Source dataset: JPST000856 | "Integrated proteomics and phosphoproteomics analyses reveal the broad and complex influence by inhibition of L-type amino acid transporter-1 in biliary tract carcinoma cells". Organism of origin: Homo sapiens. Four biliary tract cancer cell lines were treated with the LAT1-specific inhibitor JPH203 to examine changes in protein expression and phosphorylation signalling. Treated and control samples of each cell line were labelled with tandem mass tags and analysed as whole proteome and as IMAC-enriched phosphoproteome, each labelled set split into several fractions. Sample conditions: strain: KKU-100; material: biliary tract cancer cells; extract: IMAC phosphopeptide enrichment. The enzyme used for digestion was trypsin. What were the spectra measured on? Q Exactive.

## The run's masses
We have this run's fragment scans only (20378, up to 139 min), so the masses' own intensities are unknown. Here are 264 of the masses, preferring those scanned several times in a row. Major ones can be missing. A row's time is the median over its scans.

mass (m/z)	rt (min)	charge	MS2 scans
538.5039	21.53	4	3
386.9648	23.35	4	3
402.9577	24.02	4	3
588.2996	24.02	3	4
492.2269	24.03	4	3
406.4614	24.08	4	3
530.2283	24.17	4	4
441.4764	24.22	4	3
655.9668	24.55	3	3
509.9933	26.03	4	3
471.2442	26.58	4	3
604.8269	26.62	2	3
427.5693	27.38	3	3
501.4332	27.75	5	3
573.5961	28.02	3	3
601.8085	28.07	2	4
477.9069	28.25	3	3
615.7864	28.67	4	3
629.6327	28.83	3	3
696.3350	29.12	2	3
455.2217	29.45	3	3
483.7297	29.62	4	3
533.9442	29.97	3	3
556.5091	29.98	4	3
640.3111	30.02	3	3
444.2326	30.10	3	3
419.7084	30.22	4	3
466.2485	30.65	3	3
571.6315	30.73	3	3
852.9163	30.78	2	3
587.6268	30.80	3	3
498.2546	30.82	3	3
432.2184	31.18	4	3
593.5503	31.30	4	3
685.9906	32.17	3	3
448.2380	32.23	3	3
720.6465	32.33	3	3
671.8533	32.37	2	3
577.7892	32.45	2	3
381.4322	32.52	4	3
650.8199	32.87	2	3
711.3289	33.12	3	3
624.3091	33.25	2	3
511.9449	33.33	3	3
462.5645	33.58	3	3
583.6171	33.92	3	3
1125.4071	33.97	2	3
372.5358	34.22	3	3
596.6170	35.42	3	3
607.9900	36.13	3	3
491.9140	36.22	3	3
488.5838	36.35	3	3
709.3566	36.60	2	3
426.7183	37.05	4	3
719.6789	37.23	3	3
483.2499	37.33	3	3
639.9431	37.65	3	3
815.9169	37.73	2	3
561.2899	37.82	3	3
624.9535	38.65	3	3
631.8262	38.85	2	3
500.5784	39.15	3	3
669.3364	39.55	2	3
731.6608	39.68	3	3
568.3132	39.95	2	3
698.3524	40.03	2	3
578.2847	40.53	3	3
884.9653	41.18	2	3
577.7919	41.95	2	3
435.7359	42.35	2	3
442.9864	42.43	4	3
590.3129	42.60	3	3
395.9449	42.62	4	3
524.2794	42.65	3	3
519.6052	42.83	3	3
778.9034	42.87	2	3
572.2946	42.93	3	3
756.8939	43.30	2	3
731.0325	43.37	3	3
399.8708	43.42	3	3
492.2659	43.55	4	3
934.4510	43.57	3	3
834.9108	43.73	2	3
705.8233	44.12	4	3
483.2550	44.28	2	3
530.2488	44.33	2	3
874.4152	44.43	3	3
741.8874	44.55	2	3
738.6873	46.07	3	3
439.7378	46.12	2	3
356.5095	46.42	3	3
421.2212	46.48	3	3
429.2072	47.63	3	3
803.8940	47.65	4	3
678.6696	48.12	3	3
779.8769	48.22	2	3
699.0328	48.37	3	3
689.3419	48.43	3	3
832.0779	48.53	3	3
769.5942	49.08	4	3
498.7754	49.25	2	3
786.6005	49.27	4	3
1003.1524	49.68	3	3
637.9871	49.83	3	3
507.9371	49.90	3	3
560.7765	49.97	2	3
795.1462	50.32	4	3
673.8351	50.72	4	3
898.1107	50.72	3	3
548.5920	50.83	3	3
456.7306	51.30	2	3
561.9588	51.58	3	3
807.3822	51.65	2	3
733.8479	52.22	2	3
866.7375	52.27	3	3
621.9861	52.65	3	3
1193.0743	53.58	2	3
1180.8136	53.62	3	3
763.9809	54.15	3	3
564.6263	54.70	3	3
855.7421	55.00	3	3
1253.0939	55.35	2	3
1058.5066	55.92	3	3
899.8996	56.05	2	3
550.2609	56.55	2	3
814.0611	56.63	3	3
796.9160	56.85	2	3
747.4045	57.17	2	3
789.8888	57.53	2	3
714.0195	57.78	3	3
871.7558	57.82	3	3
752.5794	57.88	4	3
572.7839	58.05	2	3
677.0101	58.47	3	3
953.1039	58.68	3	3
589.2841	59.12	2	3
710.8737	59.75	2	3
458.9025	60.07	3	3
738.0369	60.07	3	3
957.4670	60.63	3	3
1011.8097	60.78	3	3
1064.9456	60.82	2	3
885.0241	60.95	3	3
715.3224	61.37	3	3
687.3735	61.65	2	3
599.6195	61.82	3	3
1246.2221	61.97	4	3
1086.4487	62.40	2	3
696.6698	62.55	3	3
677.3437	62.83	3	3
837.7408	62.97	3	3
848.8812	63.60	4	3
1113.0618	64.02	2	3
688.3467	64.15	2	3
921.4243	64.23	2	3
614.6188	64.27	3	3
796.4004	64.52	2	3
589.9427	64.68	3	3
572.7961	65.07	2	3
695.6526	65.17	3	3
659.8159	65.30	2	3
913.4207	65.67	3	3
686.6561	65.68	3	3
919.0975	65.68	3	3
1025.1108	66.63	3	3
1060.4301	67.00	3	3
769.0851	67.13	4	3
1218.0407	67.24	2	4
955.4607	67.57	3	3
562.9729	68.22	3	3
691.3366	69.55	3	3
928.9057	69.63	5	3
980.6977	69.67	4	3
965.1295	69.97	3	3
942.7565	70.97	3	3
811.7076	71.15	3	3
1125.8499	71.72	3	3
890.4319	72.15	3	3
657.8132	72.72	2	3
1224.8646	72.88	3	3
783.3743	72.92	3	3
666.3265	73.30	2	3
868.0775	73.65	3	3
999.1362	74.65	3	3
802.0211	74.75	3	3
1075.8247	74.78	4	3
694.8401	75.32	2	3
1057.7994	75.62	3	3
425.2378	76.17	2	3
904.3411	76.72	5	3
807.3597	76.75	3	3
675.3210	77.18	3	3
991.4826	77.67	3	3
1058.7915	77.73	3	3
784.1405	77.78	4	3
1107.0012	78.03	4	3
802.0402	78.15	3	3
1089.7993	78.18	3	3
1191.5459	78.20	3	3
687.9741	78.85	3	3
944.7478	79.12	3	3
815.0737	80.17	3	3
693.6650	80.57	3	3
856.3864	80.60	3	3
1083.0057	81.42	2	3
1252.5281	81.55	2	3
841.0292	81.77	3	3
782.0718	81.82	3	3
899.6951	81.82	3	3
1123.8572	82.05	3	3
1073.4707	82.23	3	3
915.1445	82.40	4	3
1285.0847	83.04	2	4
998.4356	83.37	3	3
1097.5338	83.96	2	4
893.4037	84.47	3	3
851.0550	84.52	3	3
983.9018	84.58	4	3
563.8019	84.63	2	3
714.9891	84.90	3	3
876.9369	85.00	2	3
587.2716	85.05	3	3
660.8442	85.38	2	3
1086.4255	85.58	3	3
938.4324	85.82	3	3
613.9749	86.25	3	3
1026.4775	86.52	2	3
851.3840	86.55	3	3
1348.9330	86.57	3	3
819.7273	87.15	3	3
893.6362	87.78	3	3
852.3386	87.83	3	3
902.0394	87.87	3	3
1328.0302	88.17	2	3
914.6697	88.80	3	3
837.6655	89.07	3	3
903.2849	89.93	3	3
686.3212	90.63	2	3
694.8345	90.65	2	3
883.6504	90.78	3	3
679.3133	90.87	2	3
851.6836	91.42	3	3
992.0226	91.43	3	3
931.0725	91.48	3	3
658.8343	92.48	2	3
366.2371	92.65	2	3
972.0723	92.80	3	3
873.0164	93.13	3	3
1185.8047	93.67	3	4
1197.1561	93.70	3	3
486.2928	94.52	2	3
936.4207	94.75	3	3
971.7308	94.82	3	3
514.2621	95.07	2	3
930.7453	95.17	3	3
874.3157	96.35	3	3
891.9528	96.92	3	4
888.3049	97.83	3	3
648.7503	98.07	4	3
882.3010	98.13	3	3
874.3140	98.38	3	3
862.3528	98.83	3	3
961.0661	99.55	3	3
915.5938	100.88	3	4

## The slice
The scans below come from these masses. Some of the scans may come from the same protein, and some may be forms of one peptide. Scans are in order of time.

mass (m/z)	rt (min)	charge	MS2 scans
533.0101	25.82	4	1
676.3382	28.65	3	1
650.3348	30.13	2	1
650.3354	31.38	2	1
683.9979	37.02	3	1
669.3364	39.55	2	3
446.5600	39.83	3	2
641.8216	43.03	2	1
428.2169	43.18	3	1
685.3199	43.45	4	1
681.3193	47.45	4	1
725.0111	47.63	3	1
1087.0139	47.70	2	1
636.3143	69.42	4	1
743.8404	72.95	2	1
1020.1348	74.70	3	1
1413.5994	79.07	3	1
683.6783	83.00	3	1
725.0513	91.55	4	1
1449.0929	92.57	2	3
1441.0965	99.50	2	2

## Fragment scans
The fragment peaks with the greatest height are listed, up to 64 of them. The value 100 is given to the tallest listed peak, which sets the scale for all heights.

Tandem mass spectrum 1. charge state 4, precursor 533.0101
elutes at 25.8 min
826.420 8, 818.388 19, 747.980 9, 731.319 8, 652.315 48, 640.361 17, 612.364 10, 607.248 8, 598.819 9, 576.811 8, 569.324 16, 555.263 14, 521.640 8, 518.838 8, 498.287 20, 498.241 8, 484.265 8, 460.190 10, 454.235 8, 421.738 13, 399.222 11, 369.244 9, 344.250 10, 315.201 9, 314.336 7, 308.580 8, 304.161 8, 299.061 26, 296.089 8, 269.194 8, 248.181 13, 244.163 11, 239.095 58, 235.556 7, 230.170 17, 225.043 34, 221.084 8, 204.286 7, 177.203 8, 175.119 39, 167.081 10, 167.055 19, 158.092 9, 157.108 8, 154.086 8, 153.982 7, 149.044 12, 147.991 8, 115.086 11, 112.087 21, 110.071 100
Top hit: (+229.16)-REAAANTNRPS(+79.97)PGGHER [fairly confident, 90%]
Protein: Nuclear protein 1 (NUPR1, O60356)
Assigned peaks: 175.119 -> y1, 304.161 -> y2, 498.241 -> y4, 555.263 -> y5, 652.315 -> y6, 421.738 -> b6++, 157.108 -> y1-H2O, 158.092 -> y1-NH3, 818.388 -> y8-H3PO4, 498.287 -> b2-NH3, 569.324 -> b3-NH3, 640.361 -> b4-NH3, 598.819 -> b9-NH3++, 110.071 -> imm. H, 112.087 -> imm. R-NH3, 230.170 -> cleaved tag

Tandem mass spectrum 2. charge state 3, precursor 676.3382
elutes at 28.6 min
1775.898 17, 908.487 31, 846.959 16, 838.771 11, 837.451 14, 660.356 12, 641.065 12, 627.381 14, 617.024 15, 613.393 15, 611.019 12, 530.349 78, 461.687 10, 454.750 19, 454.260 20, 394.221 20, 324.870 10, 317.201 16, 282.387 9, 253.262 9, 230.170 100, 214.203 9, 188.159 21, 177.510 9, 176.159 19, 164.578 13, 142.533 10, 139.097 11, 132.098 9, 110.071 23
Top hit: (+229.16)-SHSAGRT(+79.97)PGRT(+79.97)PGK(+229.16) [leaning, 75%]; or (+229.16)-SHS(+79.97)AGRTPGRT(+79.97)PGK(+229.16) [doubtful, 15%]
Positional isomers that this scan does not fully resolve.
Protein: Cell division cycle protein 20 homolog (CDC20, Q12834)
Assigned peaks, assuming the first: 530.349 -> y3, 317.201 -> b1, 454.260 -> b2, 613.393 -> y4-H3PO4, 908.487 -> b7-H3PO4, 454.750 -> b7-H3PO4++, 110.071 -> imm. H, 230.170 -> cleaved tag

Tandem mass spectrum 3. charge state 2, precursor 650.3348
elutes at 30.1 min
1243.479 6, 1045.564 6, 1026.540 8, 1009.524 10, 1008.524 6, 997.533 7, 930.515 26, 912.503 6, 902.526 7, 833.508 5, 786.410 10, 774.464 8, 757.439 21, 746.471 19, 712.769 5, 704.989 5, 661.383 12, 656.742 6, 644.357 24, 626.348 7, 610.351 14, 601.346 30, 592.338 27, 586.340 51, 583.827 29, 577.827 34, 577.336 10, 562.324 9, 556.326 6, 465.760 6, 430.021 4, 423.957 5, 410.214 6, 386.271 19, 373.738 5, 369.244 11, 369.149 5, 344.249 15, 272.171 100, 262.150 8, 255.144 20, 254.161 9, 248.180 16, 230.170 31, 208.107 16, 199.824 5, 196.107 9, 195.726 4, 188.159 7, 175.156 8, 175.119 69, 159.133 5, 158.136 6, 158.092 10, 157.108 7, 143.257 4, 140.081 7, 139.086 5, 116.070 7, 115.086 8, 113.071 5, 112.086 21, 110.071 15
Top hit: (+229.16)-RSTSLSS(+79.97)PR [confident, 98%]
Protein: E3 ubiquitin-protein ligase Topors (TOPORS, Q9NS56)
Assigned peaks: 175.119 -> y1, 272.171 -> y2, 386.271 -> b1, 661.383 -> b4, 774.464 -> b5, 157.108 -> y1-H2O, 158.092 -> y1-NH3, 254.161 -> y2-H2O, 255.144 -> y2-NH3, 644.357 -> b4-NH3, 757.439 -> b5-NH3, 930.515 -> b7-H3PO4, 465.760 -> b7-H3PO4++, 746.471 -> a5, 601.346 -> p-H3PO4++, 112.086 -> imm. R-NH3, 230.170 -> cleaved tag

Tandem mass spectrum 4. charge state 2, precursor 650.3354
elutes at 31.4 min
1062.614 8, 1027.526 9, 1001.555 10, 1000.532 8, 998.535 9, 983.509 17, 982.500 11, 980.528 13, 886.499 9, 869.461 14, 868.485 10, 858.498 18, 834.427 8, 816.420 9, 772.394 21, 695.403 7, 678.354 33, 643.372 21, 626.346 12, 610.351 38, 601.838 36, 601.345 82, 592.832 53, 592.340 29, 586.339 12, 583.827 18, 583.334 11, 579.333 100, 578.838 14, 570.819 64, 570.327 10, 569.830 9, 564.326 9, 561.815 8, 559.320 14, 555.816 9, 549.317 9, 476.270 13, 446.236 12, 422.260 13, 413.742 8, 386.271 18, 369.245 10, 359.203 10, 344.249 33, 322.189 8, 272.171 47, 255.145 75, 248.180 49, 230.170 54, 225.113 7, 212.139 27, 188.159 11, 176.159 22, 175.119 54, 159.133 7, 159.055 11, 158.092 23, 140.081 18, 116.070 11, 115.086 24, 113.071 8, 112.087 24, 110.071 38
Same precursor as scan 3. A modification may sit on another residue here, which would move the fragments between the two sites. Recurring here: scan 3's b1, y1 and y2.
Top hit: (+229.16)-RSTS(+79.97)LSSPR [leaning, 75%]; or (+229.16)-RS(+79.97)TSLSSPR [doubtful, 15%]; or (+229.16)-RST(+79.97)SLSSPR [doubtful, 10%]
Positional isomers that this scan does not fully resolve.
Protein: E3 ubiquitin-protein ligase Topors (TOPORS, Q9NS56)
Assigned peaks, assuming the first: 175.119 -> y1, 272.171 -> y2, 359.203 -> y3, 446.236 -> y4, 559.320 -> y5, 386.271 -> b1, 158.092 -> y1-NH3, 255.145 -> y2-NH3, 816.420 -> y8-H3PO4, 643.372 -> b4-H3PO4, 322.189 -> b4-H3PO4++, 601.345 -> p-H3PO4++, 112.087 -> imm. R-NH3, 230.170 -> cleaved tag

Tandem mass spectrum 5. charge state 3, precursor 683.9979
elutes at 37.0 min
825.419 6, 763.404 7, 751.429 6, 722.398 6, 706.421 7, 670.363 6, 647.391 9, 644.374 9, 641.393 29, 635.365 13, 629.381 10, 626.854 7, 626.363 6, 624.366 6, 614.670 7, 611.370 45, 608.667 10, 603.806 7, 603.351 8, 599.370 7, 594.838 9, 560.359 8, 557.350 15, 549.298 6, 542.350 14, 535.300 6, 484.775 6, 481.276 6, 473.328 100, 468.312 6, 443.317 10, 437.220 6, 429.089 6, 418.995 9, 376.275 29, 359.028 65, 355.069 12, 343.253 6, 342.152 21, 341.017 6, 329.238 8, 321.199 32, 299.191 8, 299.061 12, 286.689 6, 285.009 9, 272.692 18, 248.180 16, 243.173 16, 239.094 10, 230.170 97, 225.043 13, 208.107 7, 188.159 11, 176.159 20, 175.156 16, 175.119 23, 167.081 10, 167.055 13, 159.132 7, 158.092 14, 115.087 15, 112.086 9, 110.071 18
Top hit: (+229.16)-VRSS(+79.97)PSGNTQSS(+79.97)PK(+229.16) [doubtful, 30%]; or (+229.16)-VRSS(+79.97)PSGNTQS(+79.97)SPK(+229.16) [doubtful, 30%]; or (+229.16)-VRSS(+79.97)PS(+79.97)GNTQSSPK(+229.16) [doubtful, 20%]; or (+229.16)-VRSS(+79.97)PSGNT(+79.97)QSSPK(+229.16) [doubtful, 15%]
Positional isomers that this scan does not fully resolve.
Protein: B-cell CLL/lymphoma 9 protein (BCL9, O00512)
Assigned peaks, assuming the first: 376.275 -> y1, 473.328 -> y2, 329.238 -> b1, 243.173 -> b2++, 286.689 -> b3++, 542.350 -> y3-H3PO4, 629.381 -> y4-H3PO4, 468.312 -> b2-NH3, 641.393 -> b4-H3PO4, 321.199 -> b4-H3PO4++, 549.298 -> b9-H3PO4++, 112.086 -> imm. R-NH3, 230.170 -> cleaved tag

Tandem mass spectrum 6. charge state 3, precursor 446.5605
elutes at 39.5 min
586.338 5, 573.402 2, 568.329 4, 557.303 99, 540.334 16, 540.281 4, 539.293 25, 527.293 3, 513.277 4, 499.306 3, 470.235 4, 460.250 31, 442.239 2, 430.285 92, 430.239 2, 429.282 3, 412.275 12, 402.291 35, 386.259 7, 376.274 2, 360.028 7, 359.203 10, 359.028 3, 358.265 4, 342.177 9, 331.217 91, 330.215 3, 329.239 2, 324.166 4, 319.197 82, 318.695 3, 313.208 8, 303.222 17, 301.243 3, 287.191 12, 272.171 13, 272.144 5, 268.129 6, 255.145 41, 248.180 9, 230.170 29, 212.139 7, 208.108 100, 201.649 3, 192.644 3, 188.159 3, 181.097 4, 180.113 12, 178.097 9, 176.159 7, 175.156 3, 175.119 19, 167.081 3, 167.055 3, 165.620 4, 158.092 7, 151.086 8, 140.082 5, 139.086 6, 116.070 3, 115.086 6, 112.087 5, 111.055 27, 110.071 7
Top hit: (+229.16)-TVSS(+79.97)PPTSPR [fairly confident, 85%]; or (+229.16)-TVS(+79.97)SPPTSPR [doubtful, 10%]
Positional isomers that this scan does not fully resolve.
Protein: Signal recognition particle subunit SRP72 (SRP72, O76094)
Assigned peaks, assuming the first: 175.119 -> y1, 272.171 -> y2, 359.203 -> y3, 460.250 -> y4, 557.303 -> y5, 331.217 -> b1, 430.285 -> b2, 158.092 -> y1-NH3, 255.145 -> y2-NH3, 342.177 -> y3-NH3, 442.239 -> y4-H2O, 539.293 -> y5-H2O, 540.281 -> y5-NH3, 412.275 -> b2-H2O, 499.306 -> b3-H2O, 586.338 -> b4-H3PO4, 303.222 -> a1, 402.291 -> a2, 112.087 -> imm. R-NH3, 230.170 -> cleaved tag

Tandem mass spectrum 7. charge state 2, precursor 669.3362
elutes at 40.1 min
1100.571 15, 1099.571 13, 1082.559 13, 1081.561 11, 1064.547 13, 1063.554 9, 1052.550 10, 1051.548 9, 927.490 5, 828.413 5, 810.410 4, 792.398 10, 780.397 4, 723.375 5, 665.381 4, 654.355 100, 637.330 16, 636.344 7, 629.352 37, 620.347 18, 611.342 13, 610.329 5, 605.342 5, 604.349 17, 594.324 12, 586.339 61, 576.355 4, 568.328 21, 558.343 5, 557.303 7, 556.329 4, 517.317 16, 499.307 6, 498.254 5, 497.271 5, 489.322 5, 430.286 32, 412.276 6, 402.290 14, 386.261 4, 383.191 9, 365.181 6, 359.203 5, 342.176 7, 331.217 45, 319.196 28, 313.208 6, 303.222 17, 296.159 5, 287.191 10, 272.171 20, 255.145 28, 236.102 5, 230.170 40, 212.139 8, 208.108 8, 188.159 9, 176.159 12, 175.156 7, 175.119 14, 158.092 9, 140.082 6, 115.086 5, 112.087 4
The same neutral mass as scan 6, at another charge. Shared peaks include that scan's b1, b2, y1, y2, y3 and y5.
Top hit: (+229.16)-TVSS(+79.97)PPTSPR [confident, 99%]
Protein: Signal recognition particle subunit SRP72 (SRP72, O76094)
Assigned peaks: 175.119 -> y1, 272.171 -> y2, 359.203 -> y3, 557.303 -> y5, 654.355 -> y6, 331.217 -> b1, 430.286 -> b2, 517.317 -> b3, 158.092 -> y1-NH3, 255.145 -> y2-NH3, 342.176 -> y3-NH3, 636.344 -> y6-H2O, 637.330 -> y6-NH3, 723.375 -> y7-H3PO4, 810.410 -> y8-H3PO4, 412.276 -> b2-H2O, 499.307 -> b3-H2O, 586.339 -> b4-H3PO4, 303.222 -> a1, 402.290 -> a2, 489.322 -> a3, 620.347 -> p-H3PO4++, 296.159 -> internal PPT, 383.191 -> internal PPTS, 112.087 -> imm. R-NH3, 230.170 -> cleaved tag

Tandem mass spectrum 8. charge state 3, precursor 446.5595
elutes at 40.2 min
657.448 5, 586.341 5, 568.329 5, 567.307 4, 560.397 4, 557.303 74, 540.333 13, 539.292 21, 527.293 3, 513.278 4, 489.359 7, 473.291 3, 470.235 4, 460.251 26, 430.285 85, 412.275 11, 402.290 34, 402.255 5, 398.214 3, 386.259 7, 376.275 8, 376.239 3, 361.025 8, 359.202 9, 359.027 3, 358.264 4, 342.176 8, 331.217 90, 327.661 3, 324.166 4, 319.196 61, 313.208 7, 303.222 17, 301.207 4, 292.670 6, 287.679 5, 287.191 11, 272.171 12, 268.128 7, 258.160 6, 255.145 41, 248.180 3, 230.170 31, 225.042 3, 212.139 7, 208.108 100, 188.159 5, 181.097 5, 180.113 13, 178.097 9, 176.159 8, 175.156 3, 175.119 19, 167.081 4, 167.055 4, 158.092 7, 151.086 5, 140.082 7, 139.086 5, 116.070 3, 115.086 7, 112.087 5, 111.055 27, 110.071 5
The same neutral mass as scan 7, in a different charge state and at about the same time. The peaks in common include that scan's b1, b2, y1, y2, y3 and y5.
Top hit: (+229.16)-TVSS(+79.97)PPTSPR [fairly confident, 90%]; or (+229.16)-TVS(+79.97)SPPTSPR [doubtful, 5%]
Positional isomers that this scan does not fully resolve.
Protein: Signal recognition particle subunit SRP72 (SRP72, O76094)
Assigned peaks, assuming the first: 175.119 -> y1, 272.171 -> y2, 359.202 -> y3, 460.251 -> y4, 557.303 -> y5, 331.217 -> b1, 430.285 -> b2, 158.092 -> y1-NH3, 255.145 -> y2-NH3, 342.176 -> y3-NH3, 539.292 -> y5-H2O, 412.275 -> b2-H2O, 586.341 -> b4-H3PO4, 303.222 -> a1, 402.290 -> a2, 112.087 -> imm. R-NH3, 230.170 -> cleaved tag

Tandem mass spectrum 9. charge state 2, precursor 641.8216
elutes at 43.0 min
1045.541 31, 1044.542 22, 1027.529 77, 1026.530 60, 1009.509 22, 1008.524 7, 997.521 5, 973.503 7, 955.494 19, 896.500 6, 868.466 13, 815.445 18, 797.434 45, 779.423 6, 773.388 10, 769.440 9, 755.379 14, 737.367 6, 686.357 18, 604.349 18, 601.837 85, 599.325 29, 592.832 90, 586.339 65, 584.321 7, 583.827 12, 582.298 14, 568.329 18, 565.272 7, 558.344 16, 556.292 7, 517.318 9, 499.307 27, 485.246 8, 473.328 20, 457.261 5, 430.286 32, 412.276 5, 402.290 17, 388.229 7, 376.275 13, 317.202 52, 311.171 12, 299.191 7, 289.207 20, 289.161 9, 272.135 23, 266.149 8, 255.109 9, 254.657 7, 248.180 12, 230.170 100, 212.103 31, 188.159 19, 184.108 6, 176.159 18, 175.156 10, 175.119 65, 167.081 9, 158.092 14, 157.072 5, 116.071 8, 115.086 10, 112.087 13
Top hit: (+229.16)-SIS(+79.97)SPNVNR [tentative, 50%]; or (+229.16)-SISS(+79.97)PNVNR [tentative, 50%]
Positional isomers that this scan does not fully resolve.
Protein: Kinesin-like protein KIF13B (KIF13B, Q9NQT8)
Assigned peaks, assuming the first: 175.119 -> y1, 289.161 -> y2, 388.229 -> y3, 599.325 -> y5, 686.357 -> y6, 317.202 -> b1, 430.286 -> b2, 158.092 -> y1-NH3, 272.135 -> y2-NH3, 485.246 -> y4-NH3, 582.298 -> y5-NH3, 755.379 -> y7-H3PO4, 868.466 -> y8-H3PO4, 412.276 -> b2-H2O, 499.307 -> b3-H3PO4, 586.339 -> b4-H3PO4, 797.434 -> b6-H3PO4, 896.500 -> b7-H3PO4, 289.207 -> a1, 402.290 -> a2, 592.832 -> p-H3PO4++, 184.108 -> internal PN-CO, 212.103 -> internal PN, 311.171 -> internal PNV, 112.087 -> imm. R-NH3, 230.170 -> cleaved tag

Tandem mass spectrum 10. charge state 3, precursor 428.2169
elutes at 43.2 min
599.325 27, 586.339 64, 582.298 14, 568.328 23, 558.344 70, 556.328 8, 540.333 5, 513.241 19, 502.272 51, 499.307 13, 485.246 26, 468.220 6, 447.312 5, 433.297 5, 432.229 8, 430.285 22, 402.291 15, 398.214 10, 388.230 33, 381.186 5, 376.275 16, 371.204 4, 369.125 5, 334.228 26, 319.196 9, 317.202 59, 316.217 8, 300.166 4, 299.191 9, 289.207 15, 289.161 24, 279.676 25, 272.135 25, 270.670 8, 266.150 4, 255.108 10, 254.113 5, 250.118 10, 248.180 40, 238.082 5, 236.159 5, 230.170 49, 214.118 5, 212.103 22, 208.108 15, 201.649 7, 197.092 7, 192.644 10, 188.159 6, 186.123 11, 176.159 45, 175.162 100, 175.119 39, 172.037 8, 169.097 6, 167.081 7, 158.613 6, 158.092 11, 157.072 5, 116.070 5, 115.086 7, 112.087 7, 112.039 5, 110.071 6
Top hit: (+229.16)-SIS(+79.97)SPNVNR [tentative, 55%]; or (+229.16)-SISS(+79.97)PNVNR [tentative, 40%]
Positional isomers that this scan does not fully resolve.
Protein: Kinesin-like protein KIF13B (KIF13B, Q9NQT8)
Assigned peaks, assuming the first: 175.119 -> y1, 289.161 -> y2, 388.230 -> y3, 502.272 -> y4, 599.325 -> y5, 300.166 -> y5++, 317.202 -> b1, 430.285 -> b2, 158.092 -> y1-NH3, 272.135 -> y2-NH3, 371.204 -> y3-NH3, 485.246 -> y4-NH3, 582.298 -> y5-NH3, 499.307 -> b3-H3PO4, 586.339 -> b4-H3PO4, 289.207 -> a1, 402.291 -> a2, 112.087 -> imm. R-NH3, 230.170 -> cleaved tag

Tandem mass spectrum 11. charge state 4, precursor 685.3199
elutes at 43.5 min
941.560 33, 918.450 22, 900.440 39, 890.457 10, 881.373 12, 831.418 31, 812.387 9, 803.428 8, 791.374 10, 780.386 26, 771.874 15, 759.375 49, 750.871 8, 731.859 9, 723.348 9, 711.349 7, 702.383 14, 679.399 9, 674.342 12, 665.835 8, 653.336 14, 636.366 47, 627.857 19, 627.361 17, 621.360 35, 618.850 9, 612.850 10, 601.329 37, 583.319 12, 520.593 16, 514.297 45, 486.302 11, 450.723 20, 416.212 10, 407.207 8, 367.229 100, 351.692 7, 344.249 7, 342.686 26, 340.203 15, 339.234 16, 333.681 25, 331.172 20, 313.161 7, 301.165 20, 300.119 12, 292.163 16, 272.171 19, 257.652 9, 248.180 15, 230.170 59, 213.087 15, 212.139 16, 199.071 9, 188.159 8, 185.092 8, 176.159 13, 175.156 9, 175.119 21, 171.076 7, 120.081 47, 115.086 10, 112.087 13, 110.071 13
Top hit: (+229.16)-HFSTESVPDEEGRQS(+79.97)PAM(+15.99)RPR [leaning, 80%]; or (+229.16)-HFSTES(+79.97)VPDEEGRQSPAM(+15.99)RPR [doubtful, 10%]
Positional isomers that this scan does not fully resolve.
Protein: Microtubule-associated serine/threonine-protein kinase 2 (MAST2, Q6P0Q8)
Assigned peaks, assuming the first: 175.119 -> y1, 272.171 -> y2, 367.229 -> b1, 514.297 -> b2, 257.652 -> b2++, 601.329 -> b3, 301.165 -> b3++, 702.383 -> b4, 351.692 -> b4++, 831.418 -> b5, 416.212 -> b5++, 918.450 -> b6, 679.399 -> y6-CH4SO, 812.387 -> y14-H3PO4++, 583.319 -> b3-H2O, 292.163 -> b3-H2O++, 342.686 -> b4-H2O++, 407.207 -> b5-H2O++, 900.440 -> b6-H2O, 450.723 -> b6-H2O++, 339.234 -> a1, 486.302 -> a2, 803.428 -> a5, 890.457 -> a6, 185.092 -> internal PD-CO, 213.087 -> internal PD, 110.071 -> imm. H, 112.087 -> imm. R-NH3, 120.081 -> imm. F, 230.170 -> cleaved tag

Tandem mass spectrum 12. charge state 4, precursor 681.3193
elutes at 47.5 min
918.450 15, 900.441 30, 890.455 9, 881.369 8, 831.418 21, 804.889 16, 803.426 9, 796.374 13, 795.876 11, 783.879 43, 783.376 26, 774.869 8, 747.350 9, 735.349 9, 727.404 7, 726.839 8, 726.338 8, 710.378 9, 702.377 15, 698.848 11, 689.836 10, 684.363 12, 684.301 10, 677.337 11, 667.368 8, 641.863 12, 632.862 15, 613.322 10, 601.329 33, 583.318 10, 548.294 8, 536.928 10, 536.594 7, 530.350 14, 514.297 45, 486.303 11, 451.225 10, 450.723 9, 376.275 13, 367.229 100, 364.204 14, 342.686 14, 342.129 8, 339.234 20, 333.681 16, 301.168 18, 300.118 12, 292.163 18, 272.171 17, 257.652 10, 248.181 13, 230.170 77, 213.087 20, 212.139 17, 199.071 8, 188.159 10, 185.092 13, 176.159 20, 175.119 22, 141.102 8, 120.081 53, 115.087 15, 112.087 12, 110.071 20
Top hit: (+229.16)-HFSTESVPDEEGRQS(+79.97)PAMRPR [fairly confident, 90%]; or (+229.16)-HFSTES(+79.97)VPDEEGRQSPAMRPR [doubtful, 10%]
Positional isomers that this scan does not fully resolve.
Protein: Microtubule-associated serine/threonine-protein kinase 2 (MAST2, Q6P0Q8)
Assigned peaks, assuming the first: 175.119 -> y1, 272.171 -> y2, 727.404 -> y6, 364.204 -> y6++, 367.229 -> b1, 514.297 -> b2, 257.652 -> b2++, 601.329 -> b3, 301.168 -> b3++, 702.377 -> b4, 831.418 -> b5, 918.450 -> b6, 613.322 -> y5-NH3, 710.378 -> y6-NH3, 583.318 -> b3-H2O, 292.163 -> b3-H2O++, 684.363 -> b4-H2O, 342.686 -> b4-H2O++, 900.441 -> b6-H2O, 450.723 -> b6-H2O++, 339.234 -> a1, 486.303 -> a2, 803.426 -> a5, 890.455 -> a6, 185.092 -> internal PD-CO, 213.087 -> internal PD, 342.129 -> internal PDE, 110.071 -> imm. H, 112.087 -> imm. R-NH3, 120.081 -> imm. F, 230.170 -> cleaved tag, 451.225 -> b6-H2O++ 13C

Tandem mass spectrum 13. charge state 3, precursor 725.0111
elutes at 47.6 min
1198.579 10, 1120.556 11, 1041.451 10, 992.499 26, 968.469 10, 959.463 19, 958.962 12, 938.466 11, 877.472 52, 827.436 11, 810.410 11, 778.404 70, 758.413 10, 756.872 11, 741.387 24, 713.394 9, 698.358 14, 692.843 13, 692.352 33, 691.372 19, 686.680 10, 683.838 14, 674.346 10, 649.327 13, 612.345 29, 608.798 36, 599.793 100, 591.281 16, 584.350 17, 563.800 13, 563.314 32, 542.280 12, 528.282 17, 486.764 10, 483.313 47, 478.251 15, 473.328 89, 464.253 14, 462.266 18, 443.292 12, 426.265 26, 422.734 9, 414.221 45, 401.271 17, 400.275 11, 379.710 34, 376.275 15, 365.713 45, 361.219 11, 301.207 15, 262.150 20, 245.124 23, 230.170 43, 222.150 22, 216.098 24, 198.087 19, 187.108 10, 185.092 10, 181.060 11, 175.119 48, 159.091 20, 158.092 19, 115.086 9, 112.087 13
Top hit: (+229.16)-GRWES(+79.97)QQDVSQTTVSR [confident, 99%]
Protein: Kinesin-like protein KIF13B (KIF13B, Q9NQT8)
Assigned peaks: 175.119 -> y1, 262.150 -> y2, 361.219 -> y3, 462.266 -> y4, 563.314 -> y5, 691.372 -> y6, 778.404 -> y7, 877.472 -> y8, 992.499 -> y9, 1120.556 -> y10, 443.292 -> b2, 222.150 -> b2++, 758.413 -> b4, 379.710 -> b4++, 158.092 -> y1-NH3, 245.124 -> y2-NH3, 674.346 -> y6-NH3, 426.265 -> b2-NH3, 612.345 -> b3-NH3, 741.387 -> b4-NH3, 827.436 -> b5-H3PO4, 414.221 -> b5-H3PO4++, 478.251 -> b6-H3PO4++, 542.280 -> b7-H3PO4++, 1198.579 -> b8-H3PO4, 599.793 -> b8-H3PO4++, 649.327 -> b9-H3PO4++, 692.843 -> b10-H3PO4++, 756.872 -> b11-H3PO4++, 692.352 -> p-H3PO4+++, 187.108 -> internal VS, 198.087 -> internal SQ-H2O, 216.098 -> internal SQ, 112.087 -> imm. R-NH3, 159.091 -> imm. W, 230.170 -> cleaved tag

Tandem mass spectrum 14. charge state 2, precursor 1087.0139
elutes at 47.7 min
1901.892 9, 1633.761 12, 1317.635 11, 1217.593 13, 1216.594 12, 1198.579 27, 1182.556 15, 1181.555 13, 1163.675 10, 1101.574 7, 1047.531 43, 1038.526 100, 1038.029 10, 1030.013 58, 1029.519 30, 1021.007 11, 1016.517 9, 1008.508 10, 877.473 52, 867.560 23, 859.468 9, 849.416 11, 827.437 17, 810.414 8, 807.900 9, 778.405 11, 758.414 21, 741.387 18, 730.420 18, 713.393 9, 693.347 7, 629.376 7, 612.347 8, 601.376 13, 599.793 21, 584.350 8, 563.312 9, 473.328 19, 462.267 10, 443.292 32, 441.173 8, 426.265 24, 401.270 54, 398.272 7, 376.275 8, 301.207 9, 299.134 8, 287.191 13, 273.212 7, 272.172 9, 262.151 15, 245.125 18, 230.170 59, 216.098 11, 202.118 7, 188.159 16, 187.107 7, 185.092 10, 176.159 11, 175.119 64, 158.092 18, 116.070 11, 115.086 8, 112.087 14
The same neutral mass as scan 13, at another charge and at about the same time. The peaks in common include scan 13's b2, b4, y1, y2, y4, y5, y7 and y8.
Top hit: (+229.16)-GRWES(+79.97)QQDVSQTTVSR [confident, 99%]
Protein: Kinesin-like protein KIF13B (KIF13B, Q9NQT8)
Assigned peaks: 175.119 -> y1, 262.151 -> y2, 462.267 -> y4, 563.312 -> y5, 778.405 -> y7, 877.473 -> y8, 287.191 -> b1, 443.292 -> b2, 629.376 -> b3, 758.414 -> b4, 158.092 -> y1-NH3, 245.125 -> y2-NH3, 859.468 -> y8-H2O, 1317.635 -> y12-H3PO4, 426.265 -> b2-NH3, 612.347 -> b3-NH3, 741.387 -> b4-NH3, 827.437 -> b5-H3PO4, 1198.579 -> b8-H3PO4, 599.793 -> b8-H3PO4++, 601.376 -> a3, 730.420 -> a4, 1038.029 -> p-H3PO4++, 112.087 -> imm. R-NH3, 230.170 -> cleaved tag

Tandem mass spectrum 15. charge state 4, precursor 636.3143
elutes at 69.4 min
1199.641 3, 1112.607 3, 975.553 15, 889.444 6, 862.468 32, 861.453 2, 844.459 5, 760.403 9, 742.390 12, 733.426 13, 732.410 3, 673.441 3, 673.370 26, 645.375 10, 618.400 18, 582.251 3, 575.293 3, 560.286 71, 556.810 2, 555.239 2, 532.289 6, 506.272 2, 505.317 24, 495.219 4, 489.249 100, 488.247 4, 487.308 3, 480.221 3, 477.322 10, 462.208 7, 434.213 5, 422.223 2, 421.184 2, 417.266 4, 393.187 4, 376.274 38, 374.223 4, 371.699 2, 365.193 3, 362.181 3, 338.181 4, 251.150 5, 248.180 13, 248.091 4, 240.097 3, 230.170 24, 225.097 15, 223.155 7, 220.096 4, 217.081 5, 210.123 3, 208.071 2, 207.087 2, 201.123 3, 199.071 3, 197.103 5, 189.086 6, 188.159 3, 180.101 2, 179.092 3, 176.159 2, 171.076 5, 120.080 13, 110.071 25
Top hit: (+229.16)-GSDALSETS(+79.97)SVSHIEDLEK(+229.16) [doubtful, 35%]; or (+229.16)-GSDALSETSS(+79.97)VSHIEDLEK(+229.16) [doubtful, 30%]; or (+229.16)-GSDALSET(+79.97)SSVSHIEDLEK(+229.16) [doubtful, 30%]
Positional isomers that this scan does not fully resolve.
Protein: Pyridoxal-dependent decarboxylase domain-containing protein 1 (PDXDC1, Q6P996)
Assigned peaks, assuming the first: 376.274 -> y1, 505.317 -> y2, 618.400 -> y3, 733.426 -> y4, 862.468 -> y5, 975.553 -> y6, 1112.607 -> y7, 556.810 -> y7++, 1199.641 -> y8, 374.223 -> b2, 489.249 -> b3, 560.286 -> b4, 673.370 -> b5, 760.403 -> b6, 889.444 -> b7, 487.308 -> y2-H2O, 844.459 -> y5-H2O, 742.390 -> b6-H2O, 532.289 -> a4, 645.375 -> a5, 732.410 -> a6, 861.453 -> a7, 189.086 -> internal SE-CO, 197.103 -> internal SH-CO, 199.071 -> internal SE-H2O, 201.123 -> internal LS, 207.087 -> internal SH-H2O, 217.081 -> internal SE, 223.155 -> internal HI-CO, 225.097 -> internal SH, 251.150 -> internal HI, 338.181 -> internal SHI, 495.219 -> internal HIED, 110.071 -> imm. H, 230.170 -> cleaved tag

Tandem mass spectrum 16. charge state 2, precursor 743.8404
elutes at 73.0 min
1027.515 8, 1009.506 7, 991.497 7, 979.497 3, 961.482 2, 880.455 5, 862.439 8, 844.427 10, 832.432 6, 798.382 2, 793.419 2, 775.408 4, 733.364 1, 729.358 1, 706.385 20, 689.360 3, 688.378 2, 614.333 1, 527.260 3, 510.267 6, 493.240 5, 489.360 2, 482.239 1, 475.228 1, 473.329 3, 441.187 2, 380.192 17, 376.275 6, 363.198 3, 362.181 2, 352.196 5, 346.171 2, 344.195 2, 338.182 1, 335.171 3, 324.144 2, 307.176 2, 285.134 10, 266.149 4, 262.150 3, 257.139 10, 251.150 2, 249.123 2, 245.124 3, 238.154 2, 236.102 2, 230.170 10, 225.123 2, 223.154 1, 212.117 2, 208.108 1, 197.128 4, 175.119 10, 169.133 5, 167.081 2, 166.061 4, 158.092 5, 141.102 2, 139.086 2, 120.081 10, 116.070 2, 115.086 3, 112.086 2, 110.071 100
Top hit: (+42.01)-SIHFSS(+79.97)PVFTSR [tentative, 50%]; or (+42.01)-SIHFS(+79.97)SPVFTSR [tentative, 50%]
Positional isomers that this scan does not fully resolve.
Protein: Keratin, type II cytoskeletal 7 (KRT7, P08729) (or a close relative)
Assigned peaks, assuming the first: 175.119 -> y1, 262.150 -> y2, 363.198 -> y3, 510.267 -> y4, 706.385 -> y6, 380.192 -> b3, 527.260 -> b4, 158.092 -> y1-NH3, 245.124 -> y2-NH3, 346.171 -> y3-NH3, 493.240 -> y4-NH3, 688.378 -> y6-H2O, 689.360 -> y6-NH3, 775.408 -> y7-H3PO4, 862.439 -> y8-H3PO4, 1009.506 -> y9-H3PO4, 225.123 -> b2-H2O, 362.181 -> b3-H2O, 352.196 -> a3, 169.133 -> internal PV-CO, 197.128 -> internal PV, 223.154 -> internal IH-CO, 249.123 -> internal FT, 251.150 -> internal IH, 257.139 -> internal HF-CO, 285.134 -> internal HF, 344.195 -> internal PVF, 110.071 -> imm. H, 112.086 -> imm. R-NH3, 120.081 -> imm. F

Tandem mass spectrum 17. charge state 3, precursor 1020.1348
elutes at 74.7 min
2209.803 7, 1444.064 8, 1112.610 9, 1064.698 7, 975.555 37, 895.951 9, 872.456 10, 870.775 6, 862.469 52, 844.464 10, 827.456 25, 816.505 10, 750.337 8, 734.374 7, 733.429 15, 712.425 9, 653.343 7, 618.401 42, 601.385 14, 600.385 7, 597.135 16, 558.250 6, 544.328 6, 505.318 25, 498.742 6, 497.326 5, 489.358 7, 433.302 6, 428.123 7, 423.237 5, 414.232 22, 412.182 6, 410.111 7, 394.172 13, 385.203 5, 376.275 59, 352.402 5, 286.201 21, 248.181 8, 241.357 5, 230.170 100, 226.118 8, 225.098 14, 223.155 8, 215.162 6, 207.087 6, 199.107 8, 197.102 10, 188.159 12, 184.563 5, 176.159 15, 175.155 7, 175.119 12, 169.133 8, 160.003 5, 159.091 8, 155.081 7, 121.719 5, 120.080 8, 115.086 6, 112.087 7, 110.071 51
Top hit: (+229.16)-SLRGS(+79.97)DALS(+79.97)ETS(+79.97)SVSHIEDLEK(+229.16) [doubtful, 5%]; or (+229.16)-SLRGS(+79.97)DALS(+79.97)ETSSVS(+79.97)HIEDLEK(+229.16) [doubtful, 5%]; or (+229.16)-SLRGS(+79.97)DALSETS(+79.97)SVS(+79.97)HIEDLEK(+229.16) [doubtful, 5%]; or (+229.16)-SLRGS(+79.97)DALSETSS(+79.97)VS(+79.97)HIEDLEK(+229.16) [doubtful, 5%]
Positional isomers that this scan does not fully resolve.
Protein: Pyridoxal-dependent decarboxylase domain-containing protein 1 (PDXDC1, Q6P996), if the peptide is right
Assigned peaks, assuming the first: 376.275 -> y1, 505.318 -> y2, 618.401 -> y3, 733.429 -> y4, 862.469 -> y5, 975.555 -> y6, 1112.610 -> y7, 498.742 -> b7++, 600.385 -> y3-H2O, 844.464 -> y5-H2O, 712.425 -> b5-H3PO4, 827.456 -> b6-H3PO4, 414.232 -> b6-H3PO4++, 197.102 -> internal SH-CO, 207.087 -> internal SH-H2O, 225.098 -> internal SH, 110.071 -> imm. H, 112.087 -> imm. R-NH3, 230.170 -> cleaved tag

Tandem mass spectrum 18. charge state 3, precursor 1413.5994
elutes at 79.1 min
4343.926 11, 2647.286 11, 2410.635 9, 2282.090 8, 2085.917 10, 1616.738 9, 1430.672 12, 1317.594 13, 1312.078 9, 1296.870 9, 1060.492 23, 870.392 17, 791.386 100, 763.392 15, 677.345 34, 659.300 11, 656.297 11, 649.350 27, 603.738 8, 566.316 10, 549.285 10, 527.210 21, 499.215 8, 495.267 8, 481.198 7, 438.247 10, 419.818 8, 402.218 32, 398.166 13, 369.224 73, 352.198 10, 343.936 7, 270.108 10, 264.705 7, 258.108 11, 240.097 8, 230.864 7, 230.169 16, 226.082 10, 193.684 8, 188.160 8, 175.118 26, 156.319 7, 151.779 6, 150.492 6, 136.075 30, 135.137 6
Top hit: (+229.16)-GDFQNPGDQELLSSEENYYSTSYSQSDSQC(+57.02)GS(+79.97)PPR [fairly confident, 90%]
Protein: Rho GTPase-activating protein 12 (ARHGAP12, Q8IWW6)
Assigned peaks: 175.118 -> y1, 369.224 -> y3, 402.218 -> b2, 549.285 -> b3, 677.345 -> b4, 791.386 -> b5, 1060.492 -> b8, 1317.594 -> b10, 1430.672 -> b11, 352.198 -> y3-NH3, 438.247 -> y4-H3PO4, 495.267 -> y5-H3PO4, 870.392 -> y8-H3PO4, 649.350 -> a4, 763.392 -> a5, 240.097 -> internal QE-H2O, 258.108 -> internal QE, 270.108 -> internal PGD, 398.166 -> internal PGDQ, 527.210 -> internal PGDQE, 136.075 -> imm. Y, 230.169 -> cleaved tag

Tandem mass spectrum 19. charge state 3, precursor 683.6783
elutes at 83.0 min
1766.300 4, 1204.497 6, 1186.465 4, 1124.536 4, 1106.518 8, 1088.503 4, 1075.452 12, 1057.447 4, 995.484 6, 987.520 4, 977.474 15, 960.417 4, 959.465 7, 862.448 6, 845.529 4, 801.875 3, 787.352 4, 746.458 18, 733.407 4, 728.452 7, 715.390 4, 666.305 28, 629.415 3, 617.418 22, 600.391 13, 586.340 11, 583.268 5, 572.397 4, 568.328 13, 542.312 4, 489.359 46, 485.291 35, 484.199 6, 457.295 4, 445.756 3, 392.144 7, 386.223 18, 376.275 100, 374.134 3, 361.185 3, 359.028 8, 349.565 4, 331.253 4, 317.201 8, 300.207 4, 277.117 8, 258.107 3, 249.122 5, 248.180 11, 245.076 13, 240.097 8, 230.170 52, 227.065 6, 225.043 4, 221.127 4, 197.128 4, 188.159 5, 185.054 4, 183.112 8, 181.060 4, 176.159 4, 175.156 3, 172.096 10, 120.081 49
Top hit: (+229.16)-SS(+79.97)VTFEDEVEQIK(+229.16) [confident, 98%]
Protein: G-protein coupled receptor 161 (GPR161, Q8N6U8)
Assigned peaks: 376.275 -> y1, 489.359 -> y2, 617.418 -> y3, 746.458 -> y4, 845.529 -> y5, 317.201 -> b1, 484.199 -> b2, 583.268 -> b3, 960.417 -> b6, 1075.452 -> b7, 1204.497 -> b8, 600.391 -> y3-NH3, 728.452 -> y4-H2O, 386.223 -> b2-H3PO4, 485.291 -> b3-H3PO4, 586.340 -> b4-H3PO4, 666.305 -> b4-H2O, 733.407 -> b5-H3PO4, 862.448 -> b6-H3PO4, 977.474 -> b7-H3PO4, 1057.447 -> b7-H2O, 1106.518 -> b8-H3PO4, 221.127 -> internal TF-CO, 227.065 -> internal ED-H2O, 240.097 -> internal EQ-H2O, 245.076 -> internal ED, 249.122 -> internal TF, 258.107 -> internal EQ, 277.117 -> internal FE, 374.134 -> internal FED-H2O, 392.144 -> internal FED, 120.081 -> imm. F, 230.170 -> cleaved tag

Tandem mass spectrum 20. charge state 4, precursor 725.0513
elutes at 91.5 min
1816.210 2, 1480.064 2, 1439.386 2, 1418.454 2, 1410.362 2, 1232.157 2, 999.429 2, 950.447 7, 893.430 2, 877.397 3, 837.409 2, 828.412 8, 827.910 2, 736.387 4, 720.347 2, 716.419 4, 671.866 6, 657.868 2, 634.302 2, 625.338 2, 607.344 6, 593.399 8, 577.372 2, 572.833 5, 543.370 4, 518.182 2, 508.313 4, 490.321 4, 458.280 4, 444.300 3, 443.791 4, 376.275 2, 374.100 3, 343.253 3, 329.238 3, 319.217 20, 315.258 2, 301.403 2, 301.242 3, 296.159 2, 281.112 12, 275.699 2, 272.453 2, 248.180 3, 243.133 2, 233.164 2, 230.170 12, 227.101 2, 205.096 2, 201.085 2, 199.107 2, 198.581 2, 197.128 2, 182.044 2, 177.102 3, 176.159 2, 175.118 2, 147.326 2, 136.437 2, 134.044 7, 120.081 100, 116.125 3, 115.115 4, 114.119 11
Top hit: (+229.16)-VEAK(+229.16)EES(+79.97)EES(+79.97)DEDM(+15.99)GFGLFD [confident, 99%]
Protein: Putative ribosomal protein uL10-like (RPLP0P6, Q8NHW5) (or a close relative)
Assigned peaks: 134.044 -> y1, 281.112 -> y2, 329.238 -> b1, 458.280 -> b2, 443.791 -> b4++, 508.313 -> b5++, 572.833 -> b6++, 607.344 -> b7-H3PO4++, 671.866 -> b8-H3PO4++, 736.387 -> b9-H3PO4++, 877.397 -> b11-H3PO4++, 999.429 -> b13-H3PO4++, 301.242 -> a1, 177.102 -> internal GF-CO, 201.085 -> internal EA, 205.096 -> internal GF, 120.081 -> imm. F, 230.170 -> cleaved tag

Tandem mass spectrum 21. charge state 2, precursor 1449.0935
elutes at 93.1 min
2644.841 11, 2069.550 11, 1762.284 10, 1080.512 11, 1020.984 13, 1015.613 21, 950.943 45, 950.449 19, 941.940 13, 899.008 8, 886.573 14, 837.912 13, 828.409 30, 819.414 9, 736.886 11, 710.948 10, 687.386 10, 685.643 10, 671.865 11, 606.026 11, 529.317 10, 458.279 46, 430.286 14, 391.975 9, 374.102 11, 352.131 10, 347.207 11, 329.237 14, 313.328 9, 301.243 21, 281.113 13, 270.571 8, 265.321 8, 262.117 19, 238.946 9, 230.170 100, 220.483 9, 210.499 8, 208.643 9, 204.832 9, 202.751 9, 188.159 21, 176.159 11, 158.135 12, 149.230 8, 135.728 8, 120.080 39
The same neutral mass as scan 20, at another charge, but 2 min later. Shared peaks include that scan's b1, b2 and y2.
Top hit: (+229.16)-VEAK(+229.16)EES(+79.97)EES(+79.97)DEDM(+15.99)GFGLFD [fairly confident, 90%]
Protein: Putative ribosomal protein uL10-like (RPLP0P6, Q8NHW5) (or a close relative)
Assigned peaks: 281.113 -> y2, 329.237 -> b1, 458.279 -> b2, 529.317 -> b3, 886.573 -> b4, 1015.613 -> b5, 301.243 -> a1, 430.286 -> a2, 262.117 -> internal GFG, 352.131 -> internal M(+15.99)GF, 687.386 -> internal EAK(+229.16)E, 120.080 -> imm. F, 230.170 -> cleaved tag

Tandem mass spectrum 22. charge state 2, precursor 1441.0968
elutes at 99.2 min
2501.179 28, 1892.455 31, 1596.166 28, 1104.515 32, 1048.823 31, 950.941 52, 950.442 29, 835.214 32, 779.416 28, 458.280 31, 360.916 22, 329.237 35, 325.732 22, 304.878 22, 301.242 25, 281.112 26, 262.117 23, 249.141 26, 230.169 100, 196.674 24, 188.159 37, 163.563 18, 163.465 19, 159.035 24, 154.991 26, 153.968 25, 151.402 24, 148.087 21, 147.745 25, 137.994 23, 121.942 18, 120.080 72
Relative to scan 21, this peptide measures about 15.99 Da lighter. Shared peaks include scan 21's b1, b2 and y2.
Top hit: (+229.16)-VEAK(+229.16)EES(+79.97)EES(+79.97)DEDMGFGLFD [tentative, 60%]
Protein: Putative ribosomal protein uL10-like (RPLP0P6, Q8NHW5) (or a close relative), if the peptide is right
Assigned peaks: 281.112 -> y2, 329.237 -> b1, 458.280 -> b2, 301.242 -> a1, 120.080 -> imm. F, 230.169 -> cleaved tag

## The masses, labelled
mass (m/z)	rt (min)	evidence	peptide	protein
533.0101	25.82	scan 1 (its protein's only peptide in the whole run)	(+229.16)-REAAANTNRPS(+79.97)PGGHER	NUPR1 (rests on one peptide)
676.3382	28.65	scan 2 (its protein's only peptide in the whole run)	(+229.16)-SHSAGRT(+79.97)PGRT(+79.97)PGK(+229.16) (site uncertain)	CDC20 (rests on one peptide)
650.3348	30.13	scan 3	(+229.16)-RSTSLSS(+79.97)PR	TOPORS
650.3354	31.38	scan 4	(+229.16)-RSTS(+79.97)LSSPR (site uncertain)	TOPORS
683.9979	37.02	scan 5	(+229.16)-VRSS(+79.97)PSGNTQSS(+79.97)PK(+229.16) (site uncertain)	BCL9
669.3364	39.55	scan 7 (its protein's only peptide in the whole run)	(+229.16)-TVSS(+79.97)PPTSPR	SRP72 (rests on one peptide)
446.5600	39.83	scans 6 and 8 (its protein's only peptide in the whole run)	(+229.16)-TVSS(+79.97)PPTSPR (site uncertain)	SRP72 (rests on one peptide)
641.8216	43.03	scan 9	(+229.16)-SIS(+79.97)SPNVNR (site uncertain)	KIF13B
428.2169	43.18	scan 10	(+229.16)-SIS(+79.97)SPNVNR (site uncertain)	KIF13B
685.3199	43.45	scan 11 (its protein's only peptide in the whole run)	(+229.16)-HFSTESVPDEEGRQS(+79.97)PAM(+15.99)RPR (site uncertain)	MAST2 (rests on one peptide)
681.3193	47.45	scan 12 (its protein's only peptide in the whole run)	(+229.16)-HFSTESVPDEEGRQS(+79.97)PAMRPR (site uncertain)	MAST2 (rests on one peptide)
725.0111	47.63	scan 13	(+229.16)-GRWES(+79.97)QQDVSQTTVSR	KIF13B
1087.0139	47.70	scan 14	(+229.16)-GRWES(+79.97)QQDVSQTTVSR	KIF13B
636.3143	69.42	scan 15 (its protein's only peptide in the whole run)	(+229.16)-GSDALSETS(+79.97)SVSHIEDLEK(+229.16) (site uncertain)	PDXDC1 (rests on one peptide)
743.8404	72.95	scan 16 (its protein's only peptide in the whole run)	(+42.01)-SIHFSS(+79.97)PVFTSR (site uncertain)	KRT7 (or a close relative) (rests on one peptide)
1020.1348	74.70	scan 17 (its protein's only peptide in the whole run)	(+229.16)-SLRGS(+79.97)DALS(+79.97)ETS(+79.97)SVSHIEDLEK(+229.16) (only a guess)	PDXDC1, if the peptide is right (rests on one peptide)
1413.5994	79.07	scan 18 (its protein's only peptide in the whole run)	(+229.16)-GDFQNPGDQELLSSEENYYSTSYSQSDSQC(+57.02)GS(+79.97)PPR	ARHGAP12 (rests on one peptide)
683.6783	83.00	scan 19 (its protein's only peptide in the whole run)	(+229.16)-SS(+79.97)VTFEDEVEQIK(+229.16)	GPR161 (rests on one peptide)
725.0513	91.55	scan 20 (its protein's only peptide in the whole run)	(+229.16)-VEAK(+229.16)EES(+79.97)EES(+79.97)DEDM(+15.99)GFGLFD	RPLP0P6 (or a close relative) (rests on one peptide)
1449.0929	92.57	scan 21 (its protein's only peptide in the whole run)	(+229.16)-VEAK(+229.16)EES(+79.97)EES(+79.97)DEDM(+15.99)GFGLFD	RPLP0P6 (or a close relative) (rests on one peptide)
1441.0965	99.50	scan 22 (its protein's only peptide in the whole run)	(+229.16)-VEAK(+229.16)EES(+79.97)EES(+79.97)DEDMGFGLFD (uncertain)	RPLP0P6 (or a close relative), if the peptide is right (rests on one peptide)

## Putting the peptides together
- Scans 9, 10, 13 and 14: 2 peptides of Kinesin-like protein KIF13B (KIF13B, Q9NQT8). These scans cover residues 1379-1387 and 1406-1421 of its 1826 residues.